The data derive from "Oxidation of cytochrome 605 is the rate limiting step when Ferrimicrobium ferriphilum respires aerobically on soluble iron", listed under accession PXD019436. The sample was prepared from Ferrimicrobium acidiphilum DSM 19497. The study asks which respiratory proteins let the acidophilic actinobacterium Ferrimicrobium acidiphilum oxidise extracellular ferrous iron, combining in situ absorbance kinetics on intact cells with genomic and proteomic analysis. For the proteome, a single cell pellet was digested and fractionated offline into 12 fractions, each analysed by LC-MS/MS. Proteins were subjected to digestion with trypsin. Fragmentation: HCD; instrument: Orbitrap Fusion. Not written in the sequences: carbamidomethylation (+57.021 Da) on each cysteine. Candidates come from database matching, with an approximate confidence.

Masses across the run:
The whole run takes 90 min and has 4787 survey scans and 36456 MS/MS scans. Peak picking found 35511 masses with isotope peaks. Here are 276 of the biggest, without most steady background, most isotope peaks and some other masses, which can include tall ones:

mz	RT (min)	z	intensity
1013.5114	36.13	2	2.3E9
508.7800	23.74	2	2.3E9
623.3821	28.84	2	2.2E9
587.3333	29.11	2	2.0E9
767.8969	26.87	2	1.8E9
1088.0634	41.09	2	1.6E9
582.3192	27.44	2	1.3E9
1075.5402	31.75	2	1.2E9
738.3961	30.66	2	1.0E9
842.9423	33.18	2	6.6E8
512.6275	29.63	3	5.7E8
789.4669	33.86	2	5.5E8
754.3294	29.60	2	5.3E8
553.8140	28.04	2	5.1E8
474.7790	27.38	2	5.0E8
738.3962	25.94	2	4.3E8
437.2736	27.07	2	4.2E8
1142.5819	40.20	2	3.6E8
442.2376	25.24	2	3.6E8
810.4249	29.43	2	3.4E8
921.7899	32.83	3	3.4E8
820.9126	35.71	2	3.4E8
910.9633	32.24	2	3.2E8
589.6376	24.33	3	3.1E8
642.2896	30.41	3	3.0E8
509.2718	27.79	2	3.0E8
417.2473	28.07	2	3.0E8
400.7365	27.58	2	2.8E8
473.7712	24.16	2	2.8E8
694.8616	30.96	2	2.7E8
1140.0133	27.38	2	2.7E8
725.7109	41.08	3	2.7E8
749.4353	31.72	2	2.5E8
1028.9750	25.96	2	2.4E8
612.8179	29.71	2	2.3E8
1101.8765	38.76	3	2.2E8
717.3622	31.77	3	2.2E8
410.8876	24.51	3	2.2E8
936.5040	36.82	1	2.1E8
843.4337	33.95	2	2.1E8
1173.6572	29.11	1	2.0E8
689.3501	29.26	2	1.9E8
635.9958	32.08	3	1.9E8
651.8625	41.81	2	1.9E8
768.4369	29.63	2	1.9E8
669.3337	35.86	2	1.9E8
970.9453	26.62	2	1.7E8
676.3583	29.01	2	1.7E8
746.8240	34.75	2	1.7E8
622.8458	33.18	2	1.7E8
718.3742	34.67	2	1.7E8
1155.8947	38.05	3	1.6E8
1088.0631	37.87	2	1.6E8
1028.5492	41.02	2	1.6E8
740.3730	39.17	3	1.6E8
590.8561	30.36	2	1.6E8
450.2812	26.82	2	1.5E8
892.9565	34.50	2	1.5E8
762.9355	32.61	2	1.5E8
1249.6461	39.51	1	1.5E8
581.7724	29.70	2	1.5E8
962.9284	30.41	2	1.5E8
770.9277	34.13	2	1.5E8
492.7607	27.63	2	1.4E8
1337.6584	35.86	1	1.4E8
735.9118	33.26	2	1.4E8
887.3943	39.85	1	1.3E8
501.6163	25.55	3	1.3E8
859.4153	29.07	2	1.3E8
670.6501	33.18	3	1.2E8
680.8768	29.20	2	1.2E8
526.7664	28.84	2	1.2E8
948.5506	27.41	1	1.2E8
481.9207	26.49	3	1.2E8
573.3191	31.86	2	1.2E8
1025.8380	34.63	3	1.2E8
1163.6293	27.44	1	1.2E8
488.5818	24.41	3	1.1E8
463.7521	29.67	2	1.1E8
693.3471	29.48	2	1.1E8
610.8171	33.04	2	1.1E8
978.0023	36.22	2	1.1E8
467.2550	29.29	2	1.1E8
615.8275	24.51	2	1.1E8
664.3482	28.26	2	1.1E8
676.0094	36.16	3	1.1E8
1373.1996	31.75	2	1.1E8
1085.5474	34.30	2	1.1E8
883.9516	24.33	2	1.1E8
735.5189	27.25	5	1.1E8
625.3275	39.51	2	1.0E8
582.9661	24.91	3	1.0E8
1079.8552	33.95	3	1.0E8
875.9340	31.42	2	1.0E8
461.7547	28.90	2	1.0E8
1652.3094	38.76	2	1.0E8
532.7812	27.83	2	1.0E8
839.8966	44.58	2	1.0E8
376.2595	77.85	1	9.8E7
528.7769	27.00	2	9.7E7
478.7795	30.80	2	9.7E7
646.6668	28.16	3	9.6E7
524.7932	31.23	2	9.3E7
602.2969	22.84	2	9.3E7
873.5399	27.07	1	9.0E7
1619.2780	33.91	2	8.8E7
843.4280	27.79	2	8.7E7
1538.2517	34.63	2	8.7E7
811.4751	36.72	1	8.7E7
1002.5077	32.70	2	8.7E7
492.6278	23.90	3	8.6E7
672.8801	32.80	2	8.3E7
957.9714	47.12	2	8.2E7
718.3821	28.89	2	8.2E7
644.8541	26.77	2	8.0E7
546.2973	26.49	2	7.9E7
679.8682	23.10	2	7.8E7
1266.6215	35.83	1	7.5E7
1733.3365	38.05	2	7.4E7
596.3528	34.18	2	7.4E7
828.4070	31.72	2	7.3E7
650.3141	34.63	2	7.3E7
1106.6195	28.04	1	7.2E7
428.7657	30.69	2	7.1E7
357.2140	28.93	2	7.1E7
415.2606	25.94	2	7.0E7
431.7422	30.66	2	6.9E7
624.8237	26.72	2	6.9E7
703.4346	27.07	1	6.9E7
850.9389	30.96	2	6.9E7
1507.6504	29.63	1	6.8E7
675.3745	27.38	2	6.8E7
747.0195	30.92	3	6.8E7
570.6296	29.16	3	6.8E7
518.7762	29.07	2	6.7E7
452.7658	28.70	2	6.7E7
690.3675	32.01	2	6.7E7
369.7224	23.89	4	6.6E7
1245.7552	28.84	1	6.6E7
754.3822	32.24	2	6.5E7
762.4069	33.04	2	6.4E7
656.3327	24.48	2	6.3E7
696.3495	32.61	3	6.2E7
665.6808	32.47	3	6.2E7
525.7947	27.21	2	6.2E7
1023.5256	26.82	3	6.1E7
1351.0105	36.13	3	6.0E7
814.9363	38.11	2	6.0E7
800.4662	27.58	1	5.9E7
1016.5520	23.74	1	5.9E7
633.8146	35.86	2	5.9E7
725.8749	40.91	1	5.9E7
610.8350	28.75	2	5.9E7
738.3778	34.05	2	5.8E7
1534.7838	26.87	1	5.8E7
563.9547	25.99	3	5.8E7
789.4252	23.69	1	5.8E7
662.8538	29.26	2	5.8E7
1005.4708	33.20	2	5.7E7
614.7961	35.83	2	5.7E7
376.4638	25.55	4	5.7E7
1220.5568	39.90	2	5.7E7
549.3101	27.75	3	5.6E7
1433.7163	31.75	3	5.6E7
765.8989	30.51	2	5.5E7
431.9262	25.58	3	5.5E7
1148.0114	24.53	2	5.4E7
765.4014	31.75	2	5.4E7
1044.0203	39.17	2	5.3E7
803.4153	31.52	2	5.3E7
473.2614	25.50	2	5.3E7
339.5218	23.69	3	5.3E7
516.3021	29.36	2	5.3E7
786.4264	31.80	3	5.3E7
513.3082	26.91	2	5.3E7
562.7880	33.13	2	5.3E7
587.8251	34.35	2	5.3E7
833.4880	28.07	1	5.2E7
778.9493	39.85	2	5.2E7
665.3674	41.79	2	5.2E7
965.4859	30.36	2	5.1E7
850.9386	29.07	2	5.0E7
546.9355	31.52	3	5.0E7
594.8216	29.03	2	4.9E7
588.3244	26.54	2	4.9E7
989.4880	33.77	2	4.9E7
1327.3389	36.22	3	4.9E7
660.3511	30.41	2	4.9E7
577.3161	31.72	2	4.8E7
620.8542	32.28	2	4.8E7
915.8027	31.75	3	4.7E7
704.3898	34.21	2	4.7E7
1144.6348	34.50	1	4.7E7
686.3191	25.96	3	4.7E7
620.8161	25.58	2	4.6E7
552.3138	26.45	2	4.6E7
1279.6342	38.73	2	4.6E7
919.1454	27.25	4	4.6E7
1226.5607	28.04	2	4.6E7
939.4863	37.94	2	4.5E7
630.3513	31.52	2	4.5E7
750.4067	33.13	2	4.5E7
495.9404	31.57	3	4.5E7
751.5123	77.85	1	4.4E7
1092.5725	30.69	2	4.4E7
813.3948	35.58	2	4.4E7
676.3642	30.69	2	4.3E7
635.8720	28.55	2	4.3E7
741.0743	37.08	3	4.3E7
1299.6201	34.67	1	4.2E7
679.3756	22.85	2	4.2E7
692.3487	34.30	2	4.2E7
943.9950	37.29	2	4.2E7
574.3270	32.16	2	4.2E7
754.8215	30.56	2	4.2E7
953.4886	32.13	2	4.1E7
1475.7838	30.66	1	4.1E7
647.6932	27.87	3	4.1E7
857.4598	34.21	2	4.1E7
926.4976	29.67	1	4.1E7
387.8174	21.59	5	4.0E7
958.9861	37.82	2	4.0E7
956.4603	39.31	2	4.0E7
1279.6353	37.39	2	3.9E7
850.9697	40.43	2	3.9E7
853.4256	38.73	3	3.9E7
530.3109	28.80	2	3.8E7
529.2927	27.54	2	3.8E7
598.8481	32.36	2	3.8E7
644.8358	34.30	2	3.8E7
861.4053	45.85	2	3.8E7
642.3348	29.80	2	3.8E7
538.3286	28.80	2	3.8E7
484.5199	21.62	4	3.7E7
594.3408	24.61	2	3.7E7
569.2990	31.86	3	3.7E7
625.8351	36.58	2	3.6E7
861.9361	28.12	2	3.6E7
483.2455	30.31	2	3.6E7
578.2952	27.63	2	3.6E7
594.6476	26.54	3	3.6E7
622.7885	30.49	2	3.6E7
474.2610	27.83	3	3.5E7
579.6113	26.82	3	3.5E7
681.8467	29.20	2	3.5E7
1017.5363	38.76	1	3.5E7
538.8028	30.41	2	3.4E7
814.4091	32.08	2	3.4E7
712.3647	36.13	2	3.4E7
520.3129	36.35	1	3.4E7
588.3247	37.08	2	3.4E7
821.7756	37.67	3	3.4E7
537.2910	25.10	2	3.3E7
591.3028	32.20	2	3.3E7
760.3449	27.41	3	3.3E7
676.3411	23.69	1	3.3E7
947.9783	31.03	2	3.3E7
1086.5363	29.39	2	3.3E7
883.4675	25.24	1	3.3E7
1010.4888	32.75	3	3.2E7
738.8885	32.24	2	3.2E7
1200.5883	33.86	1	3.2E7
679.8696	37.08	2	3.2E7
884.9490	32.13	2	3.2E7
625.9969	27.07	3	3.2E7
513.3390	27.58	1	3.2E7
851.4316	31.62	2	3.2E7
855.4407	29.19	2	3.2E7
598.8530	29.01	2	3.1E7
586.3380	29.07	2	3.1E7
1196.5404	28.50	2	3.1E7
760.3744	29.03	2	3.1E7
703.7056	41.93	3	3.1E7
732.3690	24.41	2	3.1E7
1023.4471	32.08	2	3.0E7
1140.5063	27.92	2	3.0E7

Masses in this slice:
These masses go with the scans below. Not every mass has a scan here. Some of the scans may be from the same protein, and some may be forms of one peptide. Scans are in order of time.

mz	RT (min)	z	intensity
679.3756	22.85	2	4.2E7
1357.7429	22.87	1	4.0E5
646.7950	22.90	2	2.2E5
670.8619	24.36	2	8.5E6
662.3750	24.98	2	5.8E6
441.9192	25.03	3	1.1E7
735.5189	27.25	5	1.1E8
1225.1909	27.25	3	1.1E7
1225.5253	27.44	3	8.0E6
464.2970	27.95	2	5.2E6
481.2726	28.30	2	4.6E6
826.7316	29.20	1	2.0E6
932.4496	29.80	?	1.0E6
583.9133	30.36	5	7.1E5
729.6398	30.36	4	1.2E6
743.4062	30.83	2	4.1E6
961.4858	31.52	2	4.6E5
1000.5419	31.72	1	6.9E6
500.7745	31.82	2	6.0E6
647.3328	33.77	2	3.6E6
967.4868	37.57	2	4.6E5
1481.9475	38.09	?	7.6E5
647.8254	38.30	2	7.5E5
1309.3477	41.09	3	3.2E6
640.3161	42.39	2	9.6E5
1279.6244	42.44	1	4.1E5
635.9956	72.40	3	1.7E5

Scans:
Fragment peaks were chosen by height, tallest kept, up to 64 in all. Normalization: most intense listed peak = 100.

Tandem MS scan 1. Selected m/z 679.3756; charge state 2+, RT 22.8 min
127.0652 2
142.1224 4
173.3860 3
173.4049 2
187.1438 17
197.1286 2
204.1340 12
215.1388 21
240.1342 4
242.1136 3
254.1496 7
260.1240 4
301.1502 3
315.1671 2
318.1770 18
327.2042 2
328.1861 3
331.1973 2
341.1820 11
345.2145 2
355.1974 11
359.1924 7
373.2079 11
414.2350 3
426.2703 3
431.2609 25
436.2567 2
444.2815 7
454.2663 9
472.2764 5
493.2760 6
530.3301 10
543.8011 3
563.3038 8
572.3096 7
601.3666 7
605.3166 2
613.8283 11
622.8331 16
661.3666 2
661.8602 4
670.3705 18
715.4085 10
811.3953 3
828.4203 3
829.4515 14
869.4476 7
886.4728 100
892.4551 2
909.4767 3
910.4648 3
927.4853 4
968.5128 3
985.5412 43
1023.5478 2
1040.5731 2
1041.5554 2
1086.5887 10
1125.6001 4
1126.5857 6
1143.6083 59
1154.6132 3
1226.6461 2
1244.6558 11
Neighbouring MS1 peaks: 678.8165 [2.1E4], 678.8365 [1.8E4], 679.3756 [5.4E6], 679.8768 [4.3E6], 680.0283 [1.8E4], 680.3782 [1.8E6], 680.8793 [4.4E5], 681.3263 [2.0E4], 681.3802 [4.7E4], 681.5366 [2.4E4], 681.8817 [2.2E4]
Proposed sequence: ITGTVGNNAVLNGK (secure)
Source protein: Uncharacterized protein (FEAC_24950, A0A0D8FU75)
Interpreted peaks: 187.1438 a2, 197.1286 b2-H2O, 204.1340 y2, 215.1388 b2, 242.1136 int TGT-H2O, 254.1496 b3-H2O, 260.1240 int TGT, 301.1502 y3-NH3, 315.1671 int GTVG, 318.1770 y3, 327.2042 int VLN, 345.2145 a4, 355.1974 b4-H2O, 359.1924 int TGTV, 373.2079 b4, 414.2350 y4-NH3, 431.2609 y4, 444.2815 a5, 454.2663 b5-H2O, 472.2764 b5, 493.2760 y10++, 530.3301 y5, 543.8011 y11++, 563.3038 y12-H2O++, 572.3096 y12++, 601.3666 y6, 613.8283 y13-H2O++, 622.8331 y13++, 670.3705 precursor-H2O++, 715.4085 y7, 811.3953 b9-NH3, 828.4203 b9, 829.4515 y8, 869.4476 y9-NH3, 886.4728 y9, 909.4767 b10-H2O, 910.4648 b10-NH3, 927.4853 b10, 968.5128 y10-NH3, 985.5412 y10, 1023.5478 b11-NH3, 1040.5731 b11, 1086.5887 y11, 1125.6001 y12-H2O, 1126.5857 y12-NH3, 1143.6083 y12, 1154.6132 b12, 1226.6461 y13-H2O, 1244.6558 y13

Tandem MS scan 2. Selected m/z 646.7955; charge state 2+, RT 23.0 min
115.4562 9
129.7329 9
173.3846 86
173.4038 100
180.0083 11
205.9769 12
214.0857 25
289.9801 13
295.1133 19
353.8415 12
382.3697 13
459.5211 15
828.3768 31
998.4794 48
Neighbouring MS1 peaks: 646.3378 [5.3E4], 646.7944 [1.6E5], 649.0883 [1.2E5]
Proposed sequence: FM(ox)AVSSYGDATK (uncertain)
Source protein: Hypoxanthine phosphoribosyltransferase (hpt, A0A0D8FUN1), if the peptide is right
Interpreted peaks: 295.1133 b2, 828.3768 y8, 998.4794 y10

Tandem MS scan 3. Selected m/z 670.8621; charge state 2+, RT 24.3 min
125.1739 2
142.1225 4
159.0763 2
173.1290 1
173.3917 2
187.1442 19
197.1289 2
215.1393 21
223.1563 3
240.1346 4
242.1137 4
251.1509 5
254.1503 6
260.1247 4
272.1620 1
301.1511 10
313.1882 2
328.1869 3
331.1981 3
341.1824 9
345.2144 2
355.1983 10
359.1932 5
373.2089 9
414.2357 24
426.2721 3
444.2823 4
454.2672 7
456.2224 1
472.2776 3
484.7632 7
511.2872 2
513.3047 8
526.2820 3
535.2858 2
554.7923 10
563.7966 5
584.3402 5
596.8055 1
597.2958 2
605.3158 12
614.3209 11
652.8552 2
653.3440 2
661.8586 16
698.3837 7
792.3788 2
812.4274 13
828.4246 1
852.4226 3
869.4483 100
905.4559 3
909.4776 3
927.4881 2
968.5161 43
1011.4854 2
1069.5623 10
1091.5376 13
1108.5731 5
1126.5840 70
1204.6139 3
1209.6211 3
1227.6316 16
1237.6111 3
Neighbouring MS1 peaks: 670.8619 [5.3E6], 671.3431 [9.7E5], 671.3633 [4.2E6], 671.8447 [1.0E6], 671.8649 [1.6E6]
Compared with scan 1, this peptide measures about 17.03 Da lighter. Shared peaks include that scan's b2, b4, b5, b9 and b10. Moved by the same mass: scan 1's y3 to 301.1511, y4 to 414.2357, y5 to 513.3047, y6 to 584.3402, y7 to 698.3837.
Proposed sequence: ITGTVGNNAVLN(-nh3)GK (favoured)
Source protein: Uncharacterized protein (FEAC_24950, A0A0D8FU75), if the peptide is right
Interpreted peaks: 159.0763 int TG, 187.1442 a2, 197.1289 b2-H2O, 215.1393 b2, 242.1137 int TGT-H2O, 254.1503 b3-H2O, 260.1247 int TGT, 272.1620 b3, 301.1511 y3, 341.1824 y7-NH3++, 345.2144 a4, 355.1983 b4-H2O, 359.1932 int TGTV, 373.2089 b4, 414.2357 y4, 444.2823 a5, 454.2672 b5-H2O, 472.2776 b5, 484.7632 y10++, 511.2872 b6-H2O, 513.3047 y5, 526.2820 y11-H2O++, 535.2858 y11++, 554.7923 y12-H2O++, 563.7966 y12++, 584.3402 y6, 605.3158 y13-H2O++, 614.3209 y13++, 661.8586 precursor-H2O++, 698.3837 y7, 812.4274 y8, 828.4246 b9, 852.4226 y9-NH3, 869.4483 y9, 909.4776 b10-H2O, 927.4881 b10, 968.5161 y10, 1069.5623 y11, 1108.5731 y12-H2O, 1126.5840 y12, 1209.6211 y13-H2O, 1227.6316 y13

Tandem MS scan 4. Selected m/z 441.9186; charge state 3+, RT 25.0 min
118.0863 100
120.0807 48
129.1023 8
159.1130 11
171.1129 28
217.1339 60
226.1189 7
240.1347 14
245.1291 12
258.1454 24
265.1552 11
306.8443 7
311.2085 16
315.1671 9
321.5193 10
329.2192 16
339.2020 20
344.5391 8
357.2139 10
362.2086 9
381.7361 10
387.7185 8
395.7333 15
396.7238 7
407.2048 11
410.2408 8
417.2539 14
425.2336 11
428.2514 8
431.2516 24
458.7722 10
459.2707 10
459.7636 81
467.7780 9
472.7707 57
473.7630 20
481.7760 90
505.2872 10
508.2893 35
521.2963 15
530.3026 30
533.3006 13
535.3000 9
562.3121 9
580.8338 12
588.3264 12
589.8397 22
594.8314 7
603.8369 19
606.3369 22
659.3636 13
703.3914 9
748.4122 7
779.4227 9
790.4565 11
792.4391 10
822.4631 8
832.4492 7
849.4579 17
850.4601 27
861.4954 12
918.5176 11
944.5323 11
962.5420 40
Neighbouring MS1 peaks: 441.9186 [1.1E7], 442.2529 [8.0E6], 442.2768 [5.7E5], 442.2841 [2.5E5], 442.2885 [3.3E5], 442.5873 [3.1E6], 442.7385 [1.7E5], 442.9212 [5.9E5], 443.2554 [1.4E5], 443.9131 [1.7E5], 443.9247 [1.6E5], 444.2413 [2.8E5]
Proposed sequence: LGSVAKPHATPFV (secure)
Source protein: Glycine--tRNA ligase (glyQS, A0A0D8FUN0)
Interpreted peaks: 118.0863 y1, 120.0807 Imm-F, 171.1129 b2, 217.1339 int PF-CO, 240.1347 b3-H2O, 245.1291 int PF, 258.1454 b3, 265.1552 y2, 315.1671 int GSVA, 329.2192 a4, 339.2020 b4-H2O, 357.2139 b4, 362.2086 y3, 395.7333 b8++, 407.2048 int PHAT, 410.2408 b5-H2O, 428.2514 b5, 431.2516 b9++, 472.7707 b10-H2O++, 481.7760 b10++, 521.2963 b11-H2O++, 530.3026 b11++, 594.8314 b12-H2O++, 603.8369 b12++, 790.4565 b8, 861.4954 b9, 944.5323 b10-H2O, 962.5420 b10

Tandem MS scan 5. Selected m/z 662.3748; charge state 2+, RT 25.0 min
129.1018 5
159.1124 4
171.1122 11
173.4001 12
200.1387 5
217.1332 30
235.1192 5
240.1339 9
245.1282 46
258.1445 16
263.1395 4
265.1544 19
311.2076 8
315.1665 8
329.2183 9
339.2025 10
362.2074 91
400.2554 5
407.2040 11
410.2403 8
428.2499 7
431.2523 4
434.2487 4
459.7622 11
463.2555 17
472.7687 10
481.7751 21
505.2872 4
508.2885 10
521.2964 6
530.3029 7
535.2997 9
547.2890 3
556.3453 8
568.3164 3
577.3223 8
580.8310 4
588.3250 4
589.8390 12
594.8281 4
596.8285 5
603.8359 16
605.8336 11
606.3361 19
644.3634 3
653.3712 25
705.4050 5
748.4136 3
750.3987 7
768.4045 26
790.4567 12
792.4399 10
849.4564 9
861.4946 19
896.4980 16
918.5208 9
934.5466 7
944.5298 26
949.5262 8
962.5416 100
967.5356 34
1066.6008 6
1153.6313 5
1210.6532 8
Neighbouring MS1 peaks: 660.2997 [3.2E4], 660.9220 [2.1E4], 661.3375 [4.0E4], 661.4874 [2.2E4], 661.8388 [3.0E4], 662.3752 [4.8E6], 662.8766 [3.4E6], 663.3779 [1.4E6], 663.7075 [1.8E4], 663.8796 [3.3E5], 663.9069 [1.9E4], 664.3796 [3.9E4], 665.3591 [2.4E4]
The same neutral mass as scan 4, at another charge and at about the same time. Shared peaks include that scan's b9, b9++, b10, b10++, b11++, b12++, y2 and y3.
Proposed sequence: LGSVAKPHATPFV (secure)
Source protein: Glycine--tRNA ligase (glyQS, A0A0D8FUN0)
Interpreted peaks: 171.1122 b2, 200.1387 int AK, 217.1332 int PF-CO, 235.1192 int PH, 240.1339 b3-H2O, 245.1282 int PF, 258.1445 b3, 265.1544 y2, 315.1665 int GSVA, 339.2025 b4-H2O, 362.2074 y3, 400.2554 a5, 407.2040 int PHAT, 410.2403 b5-H2O, 428.2499 b5, 431.2523 b9++, 434.2487 int AKPH, 463.2555 y4, 472.7687 b10-H2O++, 481.7751 b10++, 521.2964 b11-H2O++, 530.3029 b11++, 556.3453 b6, 568.3164 y11-H2O++, 577.3223 y11++, 594.8281 b12-H2O++, 596.8285 y12-H2O++, 603.8359 b12++, 605.8336 y12++, 653.3712 precursor-H2O++, 750.3987 y7-H2O, 768.4045 y7, 790.4567 b8, 861.4946 b9, 896.4980 y8, 934.5466 a10, 944.5298 b10-H2O, 949.5262 y9-H2O, 962.5416 b10, 967.5356 y9, 1066.6008 y10, 1153.6313 y11, 1210.6532 y12

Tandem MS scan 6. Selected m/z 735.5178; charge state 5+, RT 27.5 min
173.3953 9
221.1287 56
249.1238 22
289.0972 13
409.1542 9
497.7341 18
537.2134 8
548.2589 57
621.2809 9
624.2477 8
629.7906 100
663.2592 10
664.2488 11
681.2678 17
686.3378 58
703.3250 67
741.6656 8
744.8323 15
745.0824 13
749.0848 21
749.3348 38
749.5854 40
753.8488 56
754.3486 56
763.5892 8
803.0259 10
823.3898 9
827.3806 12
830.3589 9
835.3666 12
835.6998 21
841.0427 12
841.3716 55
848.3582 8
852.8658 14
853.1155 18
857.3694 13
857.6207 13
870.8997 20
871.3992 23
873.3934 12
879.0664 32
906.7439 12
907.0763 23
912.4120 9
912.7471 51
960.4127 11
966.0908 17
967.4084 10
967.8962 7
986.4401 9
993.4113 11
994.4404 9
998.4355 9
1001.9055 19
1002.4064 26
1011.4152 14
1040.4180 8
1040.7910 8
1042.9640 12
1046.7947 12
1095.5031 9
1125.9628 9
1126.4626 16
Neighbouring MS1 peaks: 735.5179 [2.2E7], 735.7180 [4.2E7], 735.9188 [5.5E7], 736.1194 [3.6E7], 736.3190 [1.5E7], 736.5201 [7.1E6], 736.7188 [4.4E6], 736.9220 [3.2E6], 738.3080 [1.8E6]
Proposed sequence: TFCQSGPCTIN(deam)NAHNTESFTFYTGNHPHNYR (uncertain); or TFCQSGPCTINN(deam)AHNTESFTFYTGNHPHNYR (uncertain)
Positional isomers that this scan does not fully resolve.
Source protein: Uncharacterized protein (FEAC_24950, A0A0D8FU75)
Interpreted peaks for the first candidate: 221.1287 a2, 249.1238 b2, 289.0972 int CQ, 409.1542 b3, 497.7341 y8++, 537.2134 b4, 548.2589 y9++, 621.2809 y10-NH3++, 624.2477 b5, 629.7906 y10++, 663.2592 b6-H2O, 681.2678 b6, 686.3378 y5, 703.3250 y11++, 753.8488 y12++, 754.3486 y12++ isotope, 803.0259 y20+++, 823.3898 y6, 827.3806 y13++, 841.3716 y21+++, 870.8997 y14++, 871.3992 y14++ isotope, 879.0664 y22+++, 912.7471 y23+++, 966.0908 y24+++, 998.4355 y25+++, 1001.9055 b18-H2O++, 1002.4064 b18-NH3++, 1042.9640 y17++, 1095.5031 y9, 1125.9628 b20-H2O++, 1126.4626 b20-NH3++

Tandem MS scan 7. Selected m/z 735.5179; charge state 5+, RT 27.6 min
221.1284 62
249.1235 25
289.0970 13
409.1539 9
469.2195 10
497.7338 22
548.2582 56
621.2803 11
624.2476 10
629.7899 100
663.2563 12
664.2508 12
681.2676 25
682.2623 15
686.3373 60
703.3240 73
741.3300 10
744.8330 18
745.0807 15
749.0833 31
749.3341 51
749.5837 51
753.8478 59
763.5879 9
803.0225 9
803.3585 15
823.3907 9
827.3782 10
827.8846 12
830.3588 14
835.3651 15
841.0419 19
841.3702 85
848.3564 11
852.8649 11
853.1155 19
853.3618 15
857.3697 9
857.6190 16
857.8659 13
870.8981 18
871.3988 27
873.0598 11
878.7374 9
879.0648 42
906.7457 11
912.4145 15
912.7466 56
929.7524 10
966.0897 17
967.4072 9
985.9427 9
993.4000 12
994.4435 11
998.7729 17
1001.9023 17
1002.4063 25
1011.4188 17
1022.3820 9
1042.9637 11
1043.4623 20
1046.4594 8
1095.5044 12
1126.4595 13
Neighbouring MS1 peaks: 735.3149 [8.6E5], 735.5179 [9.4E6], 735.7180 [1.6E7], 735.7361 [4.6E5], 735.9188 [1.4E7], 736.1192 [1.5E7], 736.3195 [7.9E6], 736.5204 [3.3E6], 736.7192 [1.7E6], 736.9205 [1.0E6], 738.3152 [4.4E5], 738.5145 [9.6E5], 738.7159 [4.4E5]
Proposed sequence: TFCQSGPCTINNAHN(deam)TESFTFYTGNHPHNYR (outside chance); or TFCQSGPCTIN(deam)NAHNTESFTFYTGNHPHNYR (outside chance); or TFCQSGPCTINN(deam)AHNTESFTFYTGNHPHNYR (outside chance)
Positional isomers that this scan does not fully resolve.
Source protein: Uncharacterized protein (FEAC_24950, A0A0D8FU75)
Interpreted peaks for the first candidate: 221.1284 a2, 249.1235 b2, 289.0970 int CQ, 409.1539 b3, 469.2195 y7++, 497.7338 y8++, 548.2582 y9++, 621.2803 y10-NH3++, 624.2476 b5, 629.7899 y10++, 663.2563 b6-H2O, 681.2676 b6, 686.3373 y5, 703.3240 y11++, 753.8478 y12++, 803.3585 y20+++, 823.3907 y6, 827.3782 y13++, 827.8846 y13++ isotope, 841.3702 y21+++, 870.8981 y14++, 871.3988 y14++ isotope, 879.0648 y22+++, 912.7466 y23+++, 966.0897 y24+++, 985.9427 y16++, 1001.9023 b18-H2O++, 1002.4063 b18-NH3++, 1022.3820 b9-NH3, 1043.4623 y17++, 1046.4594 y27+++, 1095.5044 y9, 1126.4595 b20-NH3++

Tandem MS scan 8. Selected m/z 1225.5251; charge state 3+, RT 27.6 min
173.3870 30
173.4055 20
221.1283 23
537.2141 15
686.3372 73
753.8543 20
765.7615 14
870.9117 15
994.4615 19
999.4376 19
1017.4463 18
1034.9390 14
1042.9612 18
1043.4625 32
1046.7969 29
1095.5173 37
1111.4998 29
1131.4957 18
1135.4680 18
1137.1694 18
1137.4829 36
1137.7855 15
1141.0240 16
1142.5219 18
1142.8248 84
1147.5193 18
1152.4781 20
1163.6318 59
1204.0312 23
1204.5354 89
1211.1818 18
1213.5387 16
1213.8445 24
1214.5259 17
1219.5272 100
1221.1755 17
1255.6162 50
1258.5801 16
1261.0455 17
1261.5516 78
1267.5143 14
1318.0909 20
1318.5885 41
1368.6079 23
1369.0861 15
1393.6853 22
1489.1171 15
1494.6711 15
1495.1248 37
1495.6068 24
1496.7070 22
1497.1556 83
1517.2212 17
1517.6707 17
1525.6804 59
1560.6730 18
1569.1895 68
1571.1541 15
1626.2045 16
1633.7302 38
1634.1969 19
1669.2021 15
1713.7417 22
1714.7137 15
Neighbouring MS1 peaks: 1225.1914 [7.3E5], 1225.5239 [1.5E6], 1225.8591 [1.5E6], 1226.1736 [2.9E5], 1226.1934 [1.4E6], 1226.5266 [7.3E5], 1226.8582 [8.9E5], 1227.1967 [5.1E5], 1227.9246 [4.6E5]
Proposed sequence: TFCQSGPCTINNAHN(deam)TESFTFYTGNHPHNYR picked at isotope +1 (probable)
Source protein: Uncharacterized protein (FEAC_24950, A0A0D8FU75)
Interpreted peaks: 221.1283 a2, 537.2141 b4, 686.3372 y5, 753.8543 y12++, 870.9117 y14++, 994.4615 y8, 1034.9390 y17-NH3++, 1043.4625 y17++, 1095.5173 y9, 1135.4680 b10-NH3, 1147.5193 y19++, 1152.4781 b10, 1204.5354 y20++, 1219.5272 precursor-NH3+++, 1258.5801 y10, 1261.5516 y21++, 1318.0909 y22++, 1318.5885 y22++ isotope, 1368.6079 y23++, 1369.0861 b24++, 1497.1556 y25++, 1525.6804 y26++, 1560.6730 y27-NH3++, 1569.1895 y27++

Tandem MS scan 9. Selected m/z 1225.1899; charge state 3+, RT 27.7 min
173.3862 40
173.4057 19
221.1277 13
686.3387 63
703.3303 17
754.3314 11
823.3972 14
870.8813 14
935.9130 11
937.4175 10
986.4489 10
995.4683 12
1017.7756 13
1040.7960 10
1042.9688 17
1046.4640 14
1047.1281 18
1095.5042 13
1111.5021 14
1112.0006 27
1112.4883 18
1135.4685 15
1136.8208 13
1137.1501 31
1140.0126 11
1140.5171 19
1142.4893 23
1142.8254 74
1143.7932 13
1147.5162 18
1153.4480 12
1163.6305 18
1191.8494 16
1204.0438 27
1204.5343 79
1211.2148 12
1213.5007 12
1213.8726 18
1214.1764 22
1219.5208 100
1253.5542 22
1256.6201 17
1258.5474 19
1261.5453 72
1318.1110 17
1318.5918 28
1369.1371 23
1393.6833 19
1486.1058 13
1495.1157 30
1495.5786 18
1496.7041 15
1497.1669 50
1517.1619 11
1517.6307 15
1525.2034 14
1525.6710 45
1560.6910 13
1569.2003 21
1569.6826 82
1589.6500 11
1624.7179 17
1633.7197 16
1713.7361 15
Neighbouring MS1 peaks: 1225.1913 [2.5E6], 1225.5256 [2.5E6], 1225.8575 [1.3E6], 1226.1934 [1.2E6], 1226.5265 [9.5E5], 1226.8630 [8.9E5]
Proposed sequence: TFCQSGPCTIN(deam)NAHNTESFTFYTGNHPHNYR (uncertain); or TFCQSGPCTINN(deam)AHNTESFTFYTGNHPHNYR (outside chance); or TFCQSGPCTINNAHNTESFTFYTGN(deam)HPHNYR (outside chance)
Positional isomers that this scan does not fully resolve.
Source protein: Uncharacterized protein (FEAC_24950, A0A0D8FU75), if the peptide is right
Interpreted peaks for the first candidate: 221.1277 a2, 686.3387 y5, 703.3303 y11++, 823.3972 y6, 870.8813 y14++, 1042.9688 y17++, 1095.5042 y9, 1111.5021 y18++, 1112.0006 y18++ isotope, 1135.4685 b10-NH3, 1142.4893 y29+++, 1142.8254 y29+++ isotope, 1204.0438 y20++, 1219.5208 precursor-NH3+++, 1258.5474 y10, 1261.5453 y21++, 1318.1110 y22++, 1486.1058 b26-NH3++, 1497.1669 y25++, 1517.1619 y26-NH3++, 1525.6710 y26++, 1560.6910 y27-NH3++, 1569.2003 y27++, 1589.6500 b14, 1624.7179 y28-NH3++

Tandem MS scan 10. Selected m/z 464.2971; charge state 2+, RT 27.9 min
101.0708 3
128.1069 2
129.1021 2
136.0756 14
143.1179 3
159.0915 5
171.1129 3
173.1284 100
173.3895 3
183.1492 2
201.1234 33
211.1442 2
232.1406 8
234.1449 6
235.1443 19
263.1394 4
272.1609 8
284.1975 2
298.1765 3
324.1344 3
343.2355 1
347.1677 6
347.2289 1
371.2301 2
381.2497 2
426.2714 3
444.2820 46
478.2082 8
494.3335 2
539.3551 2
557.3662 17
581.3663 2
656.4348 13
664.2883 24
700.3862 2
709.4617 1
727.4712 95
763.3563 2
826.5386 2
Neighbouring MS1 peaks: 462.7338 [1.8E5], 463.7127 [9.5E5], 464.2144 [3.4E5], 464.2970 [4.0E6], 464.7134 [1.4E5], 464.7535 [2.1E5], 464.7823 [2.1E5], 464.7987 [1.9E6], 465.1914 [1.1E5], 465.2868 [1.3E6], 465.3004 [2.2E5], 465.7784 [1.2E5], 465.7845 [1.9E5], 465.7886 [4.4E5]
Proposed sequence: TVAVLPLSK (secure)
Source protein: Glycine--tRNA ligase (glyQS, A0A0D8FUN0)
Interpreted peaks: 129.1021 y1-H2O, 143.1179 int VA-CO, 171.1129 int VA, 173.1284 a2, 183.1492 int LP-CO, 201.1234 b2, 211.1442 int LP, 234.1449 y2, 272.1609 b3, 284.1975 int AVL, 298.1765 int PLS, 343.2355 a4, 347.2289 y3, 371.2301 b4, 381.2497 int AVLP, 426.2714 y4-H2O, 444.2820 y4, 539.3551 y5-H2O, 557.3662 y5, 581.3663 b6, 656.4348 y6, 709.4617 y7-H2O, 727.4712 y7, 826.5386 y8

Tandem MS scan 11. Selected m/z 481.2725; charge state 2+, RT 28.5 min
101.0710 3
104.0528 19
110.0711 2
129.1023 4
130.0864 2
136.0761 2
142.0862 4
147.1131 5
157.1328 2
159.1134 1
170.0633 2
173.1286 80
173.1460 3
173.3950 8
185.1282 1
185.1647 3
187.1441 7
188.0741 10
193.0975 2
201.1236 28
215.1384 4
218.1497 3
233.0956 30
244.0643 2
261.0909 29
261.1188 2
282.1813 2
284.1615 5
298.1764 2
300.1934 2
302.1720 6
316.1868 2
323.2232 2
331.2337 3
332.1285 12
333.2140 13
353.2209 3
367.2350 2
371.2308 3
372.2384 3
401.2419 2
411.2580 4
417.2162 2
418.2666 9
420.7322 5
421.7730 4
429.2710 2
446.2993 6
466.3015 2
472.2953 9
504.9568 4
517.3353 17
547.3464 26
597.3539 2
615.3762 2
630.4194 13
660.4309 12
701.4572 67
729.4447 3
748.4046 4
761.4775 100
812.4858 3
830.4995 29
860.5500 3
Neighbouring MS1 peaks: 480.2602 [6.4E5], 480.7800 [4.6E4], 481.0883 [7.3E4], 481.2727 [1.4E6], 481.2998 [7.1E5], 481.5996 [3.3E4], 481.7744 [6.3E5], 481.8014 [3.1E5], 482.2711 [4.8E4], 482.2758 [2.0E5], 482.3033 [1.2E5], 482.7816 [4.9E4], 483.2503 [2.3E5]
Proposed sequence: MEAIVSLAK (secure)
Source protein: Glycine--tRNA ligase (glyQS, A0A0D8FUN0)
Interpreted peaks: 104.0528 Imm-M, 129.1023 y1-H2O, 130.0864 y1-NH3, 147.1131 y1, 157.1328 int AI-CO, 185.1282 int AI, 201.1236 y2-NH3, 218.1497 y2, 233.0956 a2, 261.0909 b2, 282.1813 int IVS-H2O, 300.1934 int IVS, 331.2337 y3, 332.1285 b3, 371.2308 int AIVS, 401.2419 y4-NH3, 418.2666 y4, 517.3353 y5, 630.4194 y6, 701.4572 y7, 812.4858 y8-H2O, 830.4995 y8

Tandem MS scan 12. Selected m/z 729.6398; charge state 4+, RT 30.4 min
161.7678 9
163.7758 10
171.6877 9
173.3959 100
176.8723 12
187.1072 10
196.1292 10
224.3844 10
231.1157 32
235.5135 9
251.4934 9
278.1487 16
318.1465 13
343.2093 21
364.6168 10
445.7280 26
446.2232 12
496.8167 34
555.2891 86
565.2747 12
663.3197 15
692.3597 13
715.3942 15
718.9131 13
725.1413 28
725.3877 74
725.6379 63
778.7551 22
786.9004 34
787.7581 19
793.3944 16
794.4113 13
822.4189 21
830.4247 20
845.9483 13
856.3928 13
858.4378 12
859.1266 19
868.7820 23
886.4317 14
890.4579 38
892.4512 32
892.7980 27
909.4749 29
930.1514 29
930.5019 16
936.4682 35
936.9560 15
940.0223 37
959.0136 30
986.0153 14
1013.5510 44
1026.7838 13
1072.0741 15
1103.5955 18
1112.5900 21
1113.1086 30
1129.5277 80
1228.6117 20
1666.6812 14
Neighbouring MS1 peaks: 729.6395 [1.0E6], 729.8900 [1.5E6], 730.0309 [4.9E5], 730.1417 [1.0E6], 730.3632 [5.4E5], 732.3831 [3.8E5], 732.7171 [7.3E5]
Proposed sequence: KLADDETLLVQSGRPVGVFPTHPDAPR (probable)
Source protein: Urocanate hydratase (hutU, A0A0D8FVF6)
Interpreted peaks: 278.1487 y5++, 343.2093 y3, 445.7280 y8++, 555.2891 y5, 725.1413 precursor-H2O++++, 725.3877 precursor-NH3++++, 725.6379 precursor-NH3++++ isotope, 787.7581 b22+++, 793.3944 y7, 890.4579 y8, 909.4749 y17++, 940.0223 b18++, 959.0136 y18++, 1013.5510 b19++, 1103.5955 b21-H2O++, 1112.5900 b21++

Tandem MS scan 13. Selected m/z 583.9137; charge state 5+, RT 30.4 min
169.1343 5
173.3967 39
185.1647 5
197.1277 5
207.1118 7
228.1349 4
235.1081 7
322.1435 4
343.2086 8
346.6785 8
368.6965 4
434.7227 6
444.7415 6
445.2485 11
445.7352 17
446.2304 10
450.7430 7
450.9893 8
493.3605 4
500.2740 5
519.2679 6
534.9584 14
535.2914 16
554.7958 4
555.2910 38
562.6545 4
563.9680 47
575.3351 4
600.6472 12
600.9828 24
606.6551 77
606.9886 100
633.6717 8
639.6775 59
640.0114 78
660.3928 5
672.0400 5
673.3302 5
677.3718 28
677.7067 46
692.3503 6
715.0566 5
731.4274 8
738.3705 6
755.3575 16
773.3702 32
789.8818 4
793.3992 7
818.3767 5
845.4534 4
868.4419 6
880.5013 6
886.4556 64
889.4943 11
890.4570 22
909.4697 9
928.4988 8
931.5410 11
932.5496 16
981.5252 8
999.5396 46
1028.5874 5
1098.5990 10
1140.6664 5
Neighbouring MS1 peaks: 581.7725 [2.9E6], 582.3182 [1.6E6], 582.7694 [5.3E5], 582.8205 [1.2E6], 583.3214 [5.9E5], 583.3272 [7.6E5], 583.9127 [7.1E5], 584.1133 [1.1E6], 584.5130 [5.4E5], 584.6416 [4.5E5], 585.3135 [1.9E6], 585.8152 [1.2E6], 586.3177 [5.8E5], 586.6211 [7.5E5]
Same neutral mass as scan 12, at another charge and at about the same time. The peaks in common include scan 12's y3, y5, y7, y8 and y17++.
Proposed sequence: KLADDETLLVQSGRPVGVFPTHPDAPR (secure)
Source protein: Urocanate hydratase (hutU, A0A0D8FVF6)
Interpreted peaks: 169.1343 int PV-CO, 197.1277 int PV, 228.1349 int VQ, 343.2086 y3, 346.6785 y6++, 434.7227 b8-H2O++, 445.2485 int VFPT, 500.2740 b9++, 519.2679 y9++, 534.9584 y15+++, 535.2914 y15+++ isotope, 555.2910 y5, 563.9680 y16+++, 606.6551 y17+++, 606.9886 y17+++ isotope, 639.6775 y18+++, 640.0114 y18+++ isotope, 677.3718 y19+++, 677.7067 y19+++ isotope, 692.3503 y6, 755.3575 b7-H2O, 773.3702 b7, 793.3992 y7, 845.4534 y16++, 868.4419 y24+++, 886.4556 b8, 890.4570 y8, 909.4697 y17++, 981.5252 b9-H2O, 999.5396 b9, 1098.5990 b10

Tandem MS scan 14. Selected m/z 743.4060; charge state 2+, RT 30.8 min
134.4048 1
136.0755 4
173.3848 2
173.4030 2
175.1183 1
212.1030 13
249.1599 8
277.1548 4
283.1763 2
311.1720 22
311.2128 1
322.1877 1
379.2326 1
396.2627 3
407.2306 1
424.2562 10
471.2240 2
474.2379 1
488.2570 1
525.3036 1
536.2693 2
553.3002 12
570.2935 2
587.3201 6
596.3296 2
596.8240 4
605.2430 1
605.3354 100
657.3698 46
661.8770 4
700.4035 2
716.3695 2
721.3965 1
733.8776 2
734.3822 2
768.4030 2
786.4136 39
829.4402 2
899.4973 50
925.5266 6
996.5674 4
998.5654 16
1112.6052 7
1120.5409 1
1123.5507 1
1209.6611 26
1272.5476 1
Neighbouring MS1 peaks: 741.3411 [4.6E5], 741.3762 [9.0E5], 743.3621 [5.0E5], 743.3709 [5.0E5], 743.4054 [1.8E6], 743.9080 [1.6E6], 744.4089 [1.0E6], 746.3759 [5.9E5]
Proposed sequence: YLPNVIEPAGGVTR (secure)
Source protein: Glycine--tRNA ligase (glyQS, A0A0D8FUN0)
Interpreted peaks: 136.0755 Imm-Y, 175.1183 y1, 212.1030 int PN, 249.1599 a2, 277.1548 b2, 311.1720 int PNV, 424.2562 int LPNV, 471.2240 b4-NH3, 488.2570 b4, 553.3002 int PNVIE, 570.2935 b5-NH3, 587.3201 b5, 596.3296 y12-H2O++, 596.8240 y12-NH3++, 605.3354 y12++, 657.3698 y7, 661.8770 y13++, 700.4035 b6, 768.4030 y8-H2O, 786.4136 y8, 829.4402 b7, 899.4973 y9, 998.5654 y10, 1112.6052 y11, 1209.6611 y12

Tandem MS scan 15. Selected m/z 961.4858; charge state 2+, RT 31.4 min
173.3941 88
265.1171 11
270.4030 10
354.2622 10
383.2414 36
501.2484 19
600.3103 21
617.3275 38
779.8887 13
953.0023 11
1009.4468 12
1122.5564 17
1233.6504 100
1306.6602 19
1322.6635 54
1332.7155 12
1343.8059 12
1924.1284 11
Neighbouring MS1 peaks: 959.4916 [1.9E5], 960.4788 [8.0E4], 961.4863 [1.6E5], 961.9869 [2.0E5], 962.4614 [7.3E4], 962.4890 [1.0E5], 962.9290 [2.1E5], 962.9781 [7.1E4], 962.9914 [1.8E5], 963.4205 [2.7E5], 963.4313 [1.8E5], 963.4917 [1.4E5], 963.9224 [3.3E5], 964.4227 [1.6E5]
Proposed sequence: TYVHVTVLEYDSGGP(ox)LR (outside chance)
Source protein: Uncharacterized protein (FEAC_24950, A0A0D8FU75), if the peptide is right
Interpreted peaks: 265.1171 b2, 383.2414 y3-H2O, 501.2484 b4, 600.3103 b5, 779.8887 y14++, 1009.4468 y9, 1122.5564 y10, 1322.6635 y12

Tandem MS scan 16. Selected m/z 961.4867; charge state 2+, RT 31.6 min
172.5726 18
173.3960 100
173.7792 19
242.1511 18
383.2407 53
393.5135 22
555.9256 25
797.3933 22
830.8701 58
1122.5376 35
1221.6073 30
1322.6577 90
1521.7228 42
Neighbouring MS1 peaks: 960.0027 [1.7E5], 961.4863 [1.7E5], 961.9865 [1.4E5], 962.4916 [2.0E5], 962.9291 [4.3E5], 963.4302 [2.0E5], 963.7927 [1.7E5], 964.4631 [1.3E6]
Proposed sequence: TYVHVTVLEYDSGGP(ox)LR (outside chance)
Source protein: Uncharacterized protein (FEAC_24950, A0A0D8FU75), if the peptide is right
Interpreted peaks: 383.2407 y3-H2O, 1122.5376 y10, 1221.6073 y11, 1322.6577 y12, 1521.7228 b14

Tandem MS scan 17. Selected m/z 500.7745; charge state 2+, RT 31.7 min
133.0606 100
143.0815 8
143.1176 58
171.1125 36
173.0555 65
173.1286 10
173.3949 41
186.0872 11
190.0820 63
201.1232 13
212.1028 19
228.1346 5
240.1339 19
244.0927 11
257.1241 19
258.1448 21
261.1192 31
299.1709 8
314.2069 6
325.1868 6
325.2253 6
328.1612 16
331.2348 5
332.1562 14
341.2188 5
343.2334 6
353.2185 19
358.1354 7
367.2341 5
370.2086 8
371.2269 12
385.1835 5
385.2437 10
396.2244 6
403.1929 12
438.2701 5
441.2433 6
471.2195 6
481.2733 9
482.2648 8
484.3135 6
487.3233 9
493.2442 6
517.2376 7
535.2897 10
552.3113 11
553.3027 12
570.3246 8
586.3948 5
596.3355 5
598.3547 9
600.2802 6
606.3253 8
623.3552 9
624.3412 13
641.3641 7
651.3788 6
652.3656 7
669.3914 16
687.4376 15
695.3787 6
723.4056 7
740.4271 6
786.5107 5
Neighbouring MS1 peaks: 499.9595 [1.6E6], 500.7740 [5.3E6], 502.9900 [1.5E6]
Proposed sequence: AVSLLNAAAGN (secure)
Source protein: Uncharacterized protein (FEAC_24950, A0A0D8FU75)
Interpreted peaks: 133.0606 y1, 143.0815 int AA, 143.1176 a2, 171.1125 b2, 173.0555 y2-NH3, 173.1286 int SL-CO, 186.0872 int NA, 190.0820 y2, 201.1232 int SL, 228.1346 int LN, 240.1339 b3-H2O, 244.0927 y3-NH3, 257.1241 int NAA, 258.1448 b3, 261.1192 y3, 299.1709 int LNA, 314.2069 int SLL, 328.1612 int NAAA, 332.1562 y4, 341.2188 int LLN, 343.2334 a4, 353.2185 b4-H2O, 370.2086 int LNAA, 371.2269 b4, 403.1929 y5, 484.3135 b5, 517.2376 y6, 598.3547 b6, 651.3788 b7-H2O, 652.3656 b7-NH3, 669.3914 b7, 723.4056 b8-NH3, 740.4271 b8

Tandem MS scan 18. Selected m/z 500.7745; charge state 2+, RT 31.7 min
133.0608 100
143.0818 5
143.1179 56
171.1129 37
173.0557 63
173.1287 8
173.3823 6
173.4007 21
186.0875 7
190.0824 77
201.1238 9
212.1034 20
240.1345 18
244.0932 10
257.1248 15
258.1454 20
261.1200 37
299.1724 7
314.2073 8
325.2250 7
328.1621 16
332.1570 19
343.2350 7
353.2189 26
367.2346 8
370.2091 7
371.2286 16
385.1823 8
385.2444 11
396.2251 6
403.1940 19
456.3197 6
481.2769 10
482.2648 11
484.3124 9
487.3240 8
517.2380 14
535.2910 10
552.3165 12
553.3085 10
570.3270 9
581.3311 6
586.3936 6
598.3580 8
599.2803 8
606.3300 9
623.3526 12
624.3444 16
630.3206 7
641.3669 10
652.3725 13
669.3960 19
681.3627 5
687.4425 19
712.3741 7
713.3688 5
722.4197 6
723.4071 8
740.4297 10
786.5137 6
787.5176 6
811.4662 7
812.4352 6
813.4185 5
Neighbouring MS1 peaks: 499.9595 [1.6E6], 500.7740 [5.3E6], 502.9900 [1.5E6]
The same precursor as scan 17 and at about the same time. Recurring here: that scan's b7, b8, y1, y2, y3, y4, y5 and y6.
Proposed sequence: AVSLLNAAAGN (secure)
Source protein: Uncharacterized protein (FEAC_24950, A0A0D8FU75)
Interpreted peaks: 133.0608 y1, 143.0818 int AA, 143.1179 a2, 171.1129 b2, 173.0557 y2-NH3, 173.1287 int SL-CO, 186.0875 int NA, 190.0824 y2, 201.1238 int SL, 240.1345 b3-H2O, 244.0932 y3-NH3, 257.1248 int NAA, 258.1454 b3, 261.1200 y3, 299.1724 int LNA, 314.2073 int SLL, 328.1621 int NAAA, 332.1570 y4, 343.2350 a4, 353.2189 b4-H2O, 370.2091 int LNAA, 371.2286 b4, 403.1940 y5, 456.3197 a5, 484.3124 b5, 517.2380 y6, 581.3311 b6-NH3, 598.3580 b6, 630.3206 y7, 652.3725 b7-NH3, 669.3960 b7, 722.4197 b8-H2O, 723.4071 b8-NH3, 740.4297 b8, 811.4662 b9, 813.4185 y9-NH3

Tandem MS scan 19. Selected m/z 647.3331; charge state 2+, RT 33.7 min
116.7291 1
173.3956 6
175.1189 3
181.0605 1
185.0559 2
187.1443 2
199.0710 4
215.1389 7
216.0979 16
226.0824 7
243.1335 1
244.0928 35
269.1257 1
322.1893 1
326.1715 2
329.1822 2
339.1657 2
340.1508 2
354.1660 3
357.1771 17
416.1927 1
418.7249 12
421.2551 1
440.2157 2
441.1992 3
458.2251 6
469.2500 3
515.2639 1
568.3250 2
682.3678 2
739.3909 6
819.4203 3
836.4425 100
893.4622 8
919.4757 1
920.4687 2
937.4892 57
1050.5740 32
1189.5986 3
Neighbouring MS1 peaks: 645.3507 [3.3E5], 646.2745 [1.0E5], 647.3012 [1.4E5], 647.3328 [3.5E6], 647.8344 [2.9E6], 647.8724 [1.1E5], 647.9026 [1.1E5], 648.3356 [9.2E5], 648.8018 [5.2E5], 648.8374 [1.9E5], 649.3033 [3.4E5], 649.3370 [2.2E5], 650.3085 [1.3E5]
Proposed sequence: NEITPGNFVFR (secure)
Source protein: Glycine--tRNA ligase (glyQS, A0A0D8FUN0)
Interpreted peaks: 175.1189 y1, 187.1443 int IT-CO, 215.1389 int IT, 216.0979 a2, 226.0824 b2-H2O, 243.1335 int EI, 244.0928 b2, 269.1257 int PGN, 322.1893 y2, 329.1822 a3, 339.1657 b3-H2O, 340.1508 b3-NH3, 357.1771 b3, 416.1927 int PGNF, 418.7249 y7++, 421.2551 y3, 440.2157 b4-H2O, 441.1992 b4-NH3, 458.2251 b4, 469.2500 y8++, 515.2639 int PGNFV, 568.3250 y4, 682.3678 y5, 739.3909 y6, 819.4203 y7-NH3, 836.4425 y7, 919.4757 y8-H2O, 920.4687 y8-NH3, 937.4892 y8, 1050.5740 y9

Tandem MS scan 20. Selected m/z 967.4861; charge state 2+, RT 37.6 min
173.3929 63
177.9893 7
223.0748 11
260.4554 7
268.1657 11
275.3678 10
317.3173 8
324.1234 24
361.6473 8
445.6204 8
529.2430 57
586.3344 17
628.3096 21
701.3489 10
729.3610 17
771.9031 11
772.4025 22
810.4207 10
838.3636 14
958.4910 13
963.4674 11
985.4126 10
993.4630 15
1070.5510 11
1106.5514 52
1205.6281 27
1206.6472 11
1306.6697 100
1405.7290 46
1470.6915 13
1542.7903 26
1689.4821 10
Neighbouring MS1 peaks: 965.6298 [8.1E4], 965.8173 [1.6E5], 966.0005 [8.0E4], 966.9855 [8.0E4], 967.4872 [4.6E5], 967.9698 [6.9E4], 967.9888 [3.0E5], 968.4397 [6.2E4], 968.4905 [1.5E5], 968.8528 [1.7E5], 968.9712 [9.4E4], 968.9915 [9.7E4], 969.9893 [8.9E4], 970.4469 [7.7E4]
Proposed sequence: (fo)-TYVHVTVLEYDSGGPLR (favoured)
Source protein: Uncharacterized protein (FEAC_24950, A0A0D8FU75), if the peptide is right
Interpreted peaks: 268.1657 int GPL, 529.2430 b4, 586.3344 y6, 628.3096 b5, 701.3489 y7, 729.3610 b6, 771.9031 y14++, 810.4207 b7-H2O, 958.4910 precursor-H2O++, 993.4630 y9, 1070.5510 b9, 1106.5514 y10, 1205.6281 y11, 1306.6697 y12, 1405.7290 y13, 1542.7903 y14

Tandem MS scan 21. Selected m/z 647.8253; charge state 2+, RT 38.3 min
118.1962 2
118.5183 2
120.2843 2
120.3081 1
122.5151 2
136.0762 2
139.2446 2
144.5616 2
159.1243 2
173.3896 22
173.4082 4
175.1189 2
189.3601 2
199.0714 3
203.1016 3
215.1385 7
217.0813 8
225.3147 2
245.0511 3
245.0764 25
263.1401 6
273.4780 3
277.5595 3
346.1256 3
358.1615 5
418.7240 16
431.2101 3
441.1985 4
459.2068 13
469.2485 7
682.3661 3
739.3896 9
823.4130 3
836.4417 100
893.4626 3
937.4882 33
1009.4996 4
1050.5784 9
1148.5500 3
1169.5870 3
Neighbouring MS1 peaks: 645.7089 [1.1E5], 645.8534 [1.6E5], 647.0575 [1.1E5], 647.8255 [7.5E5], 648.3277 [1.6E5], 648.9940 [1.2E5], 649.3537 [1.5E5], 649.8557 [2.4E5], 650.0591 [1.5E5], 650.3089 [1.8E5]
Against scan 19, the neutral mass is about 0.98 Da heavier. Shared peaks include that scan's y1, y5, y6, y7, y7++, y8, y8++ and y9. Shifted by that mass: scan 19's b2 to 245.0764, b3 to 358.1615, b4 to 459.2068.
Proposed sequence: N(deam)EITPGNFVFR (secure)
Source protein: Glycine--tRNA ligase (glyQS, A0A0D8FUN0)
Interpreted peaks: 175.1189 y1, 215.1385 int IT, 217.0813 a2, 245.0764 b2, 358.1615 b3, 418.7240 y7++, 431.2101 a4, 441.1985 b4-H2O, 459.2068 b4, 469.2485 y8++, 682.3661 y5, 739.3896 y6, 836.4417 y7, 937.4882 y8, 1050.5784 y9

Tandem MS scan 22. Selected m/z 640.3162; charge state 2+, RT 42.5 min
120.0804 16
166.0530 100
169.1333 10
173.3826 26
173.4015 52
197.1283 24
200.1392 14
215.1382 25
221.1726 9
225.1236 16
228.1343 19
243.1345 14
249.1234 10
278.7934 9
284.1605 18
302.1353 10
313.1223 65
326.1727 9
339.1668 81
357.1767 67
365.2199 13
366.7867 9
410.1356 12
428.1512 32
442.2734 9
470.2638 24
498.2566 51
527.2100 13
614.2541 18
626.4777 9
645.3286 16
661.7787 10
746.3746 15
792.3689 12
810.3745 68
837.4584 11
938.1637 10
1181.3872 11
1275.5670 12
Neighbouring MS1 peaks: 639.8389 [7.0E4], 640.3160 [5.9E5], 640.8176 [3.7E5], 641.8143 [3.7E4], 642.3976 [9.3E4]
Proposed sequence: EINLPVSVDFM(ox) (secure)
Source protein: Hypoxanthine phosphoribosyltransferase (hpt, A0A0D8FUN1)
Interpreted peaks: 120.0804 Imm-F, 166.0530 y1, 169.1333 int PV-CO, 197.1283 int PV, 200.1392 int IN-CO, 215.1382 a2, 225.1236 b2-H2O, 228.1343 int IN, 243.1345 b2, 249.1234 y2-CH4SO, 284.1605 int PVS, 302.1353 int SVD, 313.1223 y2, 339.1668 b3-H2O, 357.1767 b3, 410.1356 y3-H2O, 428.1512 y3, 470.2638 b4, 498.2566 int PVSVD, 527.2100 y4, 614.2541 y5, 645.3286 int PVSVDF, 746.3746 y7-CH4SO, 792.3689 y7-H2O, 810.3745 y7

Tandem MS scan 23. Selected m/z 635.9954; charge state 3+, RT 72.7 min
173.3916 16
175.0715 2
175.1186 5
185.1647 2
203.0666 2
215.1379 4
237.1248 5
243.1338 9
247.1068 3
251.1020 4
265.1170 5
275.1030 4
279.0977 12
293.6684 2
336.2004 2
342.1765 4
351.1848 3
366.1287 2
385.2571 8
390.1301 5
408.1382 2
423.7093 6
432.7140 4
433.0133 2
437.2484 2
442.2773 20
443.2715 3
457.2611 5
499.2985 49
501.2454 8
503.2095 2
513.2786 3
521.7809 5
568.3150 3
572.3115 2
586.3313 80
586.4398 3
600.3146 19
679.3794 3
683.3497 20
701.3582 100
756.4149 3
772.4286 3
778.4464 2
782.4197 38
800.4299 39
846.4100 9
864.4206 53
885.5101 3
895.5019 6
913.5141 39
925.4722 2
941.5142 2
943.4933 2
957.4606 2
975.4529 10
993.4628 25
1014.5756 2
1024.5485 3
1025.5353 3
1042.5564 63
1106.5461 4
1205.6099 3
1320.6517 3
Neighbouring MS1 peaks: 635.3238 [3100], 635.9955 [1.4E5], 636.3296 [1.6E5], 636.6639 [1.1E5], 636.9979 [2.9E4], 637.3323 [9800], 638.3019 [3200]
Proposed sequence: TYVHVTVLEYDSGGPLR (secure)
Source protein: Uncharacterized protein (FEAC_24950, A0A0D8FU75)
Interpreted peaks: 175.0715 int DS-CO, 175.1186 y1, 203.0666 int DS, 215.1379 int LE-CO, 237.1248 a2, 243.1338 int LE, 247.1068 b2-H2O, 251.1020 int YD-CO, 265.1170 b2, 279.0977 int YD, 293.6684 y6++, 336.2004 int VHV, 342.1765 b6-H2O++, 351.1848 b6++, 366.1287 int YDS, 385.2571 y3, 390.1301 int EYD-H2O, 408.1382 int EYD, 423.7093 y8-H2O++, 432.7140 y8++, 437.2484 int VHVT, 442.2773 y4, 457.2611 b8++, 499.2985 y5, 501.2454 b4, 521.7809 b9++, 568.3150 y6-H2O, 586.3313 y6, 600.3146 b5, 683.3497 b6-H2O, 701.3582 b6, 782.4197 b7-H2O, 800.4299 b7, 846.4100 y8-H2O, 864.4206 y8, 895.5019 b8-H2O, 913.5141 b8, 975.4529 y9-H2O, 993.4628 y9, 1024.5485 b9-H2O, 1042.5564 b9, 1106.5461 y10, 1205.6099 b10, 1320.6517 b11

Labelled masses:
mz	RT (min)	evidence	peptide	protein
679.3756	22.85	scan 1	ITGTVGNNAVLNGK	Uncharacterized protein (A0A0D8FU75)
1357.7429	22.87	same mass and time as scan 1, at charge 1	ITGTVGNNAVLNGK	Uncharacterized protein (A0A0D8FU75)
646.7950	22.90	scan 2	FM(ox)AVSSYGDATK (uncertain)	hpt, if the peptide is right
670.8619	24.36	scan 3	ITGTVGNNAVLN(-nh3)GK (uncertain)	Uncharacterized protein (A0A0D8FU75), if the peptide is right
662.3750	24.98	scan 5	LGSVAKPHATPFV	glyQS
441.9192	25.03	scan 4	LGSVAKPHATPFV	glyQS
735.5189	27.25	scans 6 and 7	TFCQSGPCTIN(deam)NAHNTESFTFYTGNHPHNYR (site uncertain)	Uncharacterized protein (A0A0D8FU75)
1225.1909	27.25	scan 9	TFCQSGPCTIN(deam)NAHNTESFTFYTGNHPHNYR (only a guess)	Uncharacterized protein (A0A0D8FU75), if the peptide is right
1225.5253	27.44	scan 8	TFCQSGPCTINNAHN(deam)TESFTFYTGNHPHNYR picked at isotope +1	Uncharacterized protein (A0A0D8FU75)
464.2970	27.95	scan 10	TVAVLPLSK	glyQS
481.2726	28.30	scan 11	MEAIVSLAK	glyQS
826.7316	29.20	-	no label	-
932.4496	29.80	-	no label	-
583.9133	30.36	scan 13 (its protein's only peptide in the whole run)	KLADDETLLVQSGRPVGVFPTHPDAPR	hutU (rests on one peptide)
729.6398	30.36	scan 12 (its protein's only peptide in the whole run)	KLADDETLLVQSGRPVGVFPTHPDAPR	hutU (rests on one peptide)
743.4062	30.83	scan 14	YLPNVIEPAGGVTR	glyQS
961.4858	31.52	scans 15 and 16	TYVHVTVLEYDSGGP(ox)LR (only a guess)	Uncharacterized protein (A0A0D8FU75), if the peptide is right
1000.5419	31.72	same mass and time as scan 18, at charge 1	AVSLLNAAAGN	Uncharacterized protein (A0A0D8FU75)
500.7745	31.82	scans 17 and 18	AVSLLNAAAGN	Uncharacterized protein (A0A0D8FU75)
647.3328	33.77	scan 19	NEITPGNFVFR	glyQS
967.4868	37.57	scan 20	(fo)-TYVHVTVLEYDSGGPLR (uncertain)	Uncharacterized protein (A0A0D8FU75), if the peptide is right
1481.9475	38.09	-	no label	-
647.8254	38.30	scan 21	N(deam)EITPGNFVFR	glyQS
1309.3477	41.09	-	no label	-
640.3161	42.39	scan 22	EINLPVSVDFM(ox)	hpt
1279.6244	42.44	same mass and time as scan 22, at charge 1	EINLPVSVDFM(ox)	hpt
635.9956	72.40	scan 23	TYVHVTVLEYDSGGPLR	Uncharacterized protein (A0A0D8FU75)

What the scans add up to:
- Scans 1, 6, 7, 8, 17, 18 and 23: 4 peptides of Uncharacterized protein (FEAC_24950, A0A0D8FU75). These scans cover residues 90-106, 113-137 and 163-193 of its 226 residues. Scans 3, 9, 15, 16 and 20 may belong here too.
- Scans 4, 5, 10, 11, 14, 19 and 21: 5 peptides of Glycine--tRNA ligase (glyQS, A0A0D8FUN0). These scans cover residues 7-15, 178-188, 295-308, 341-349 and 432-444 of its 444 residues.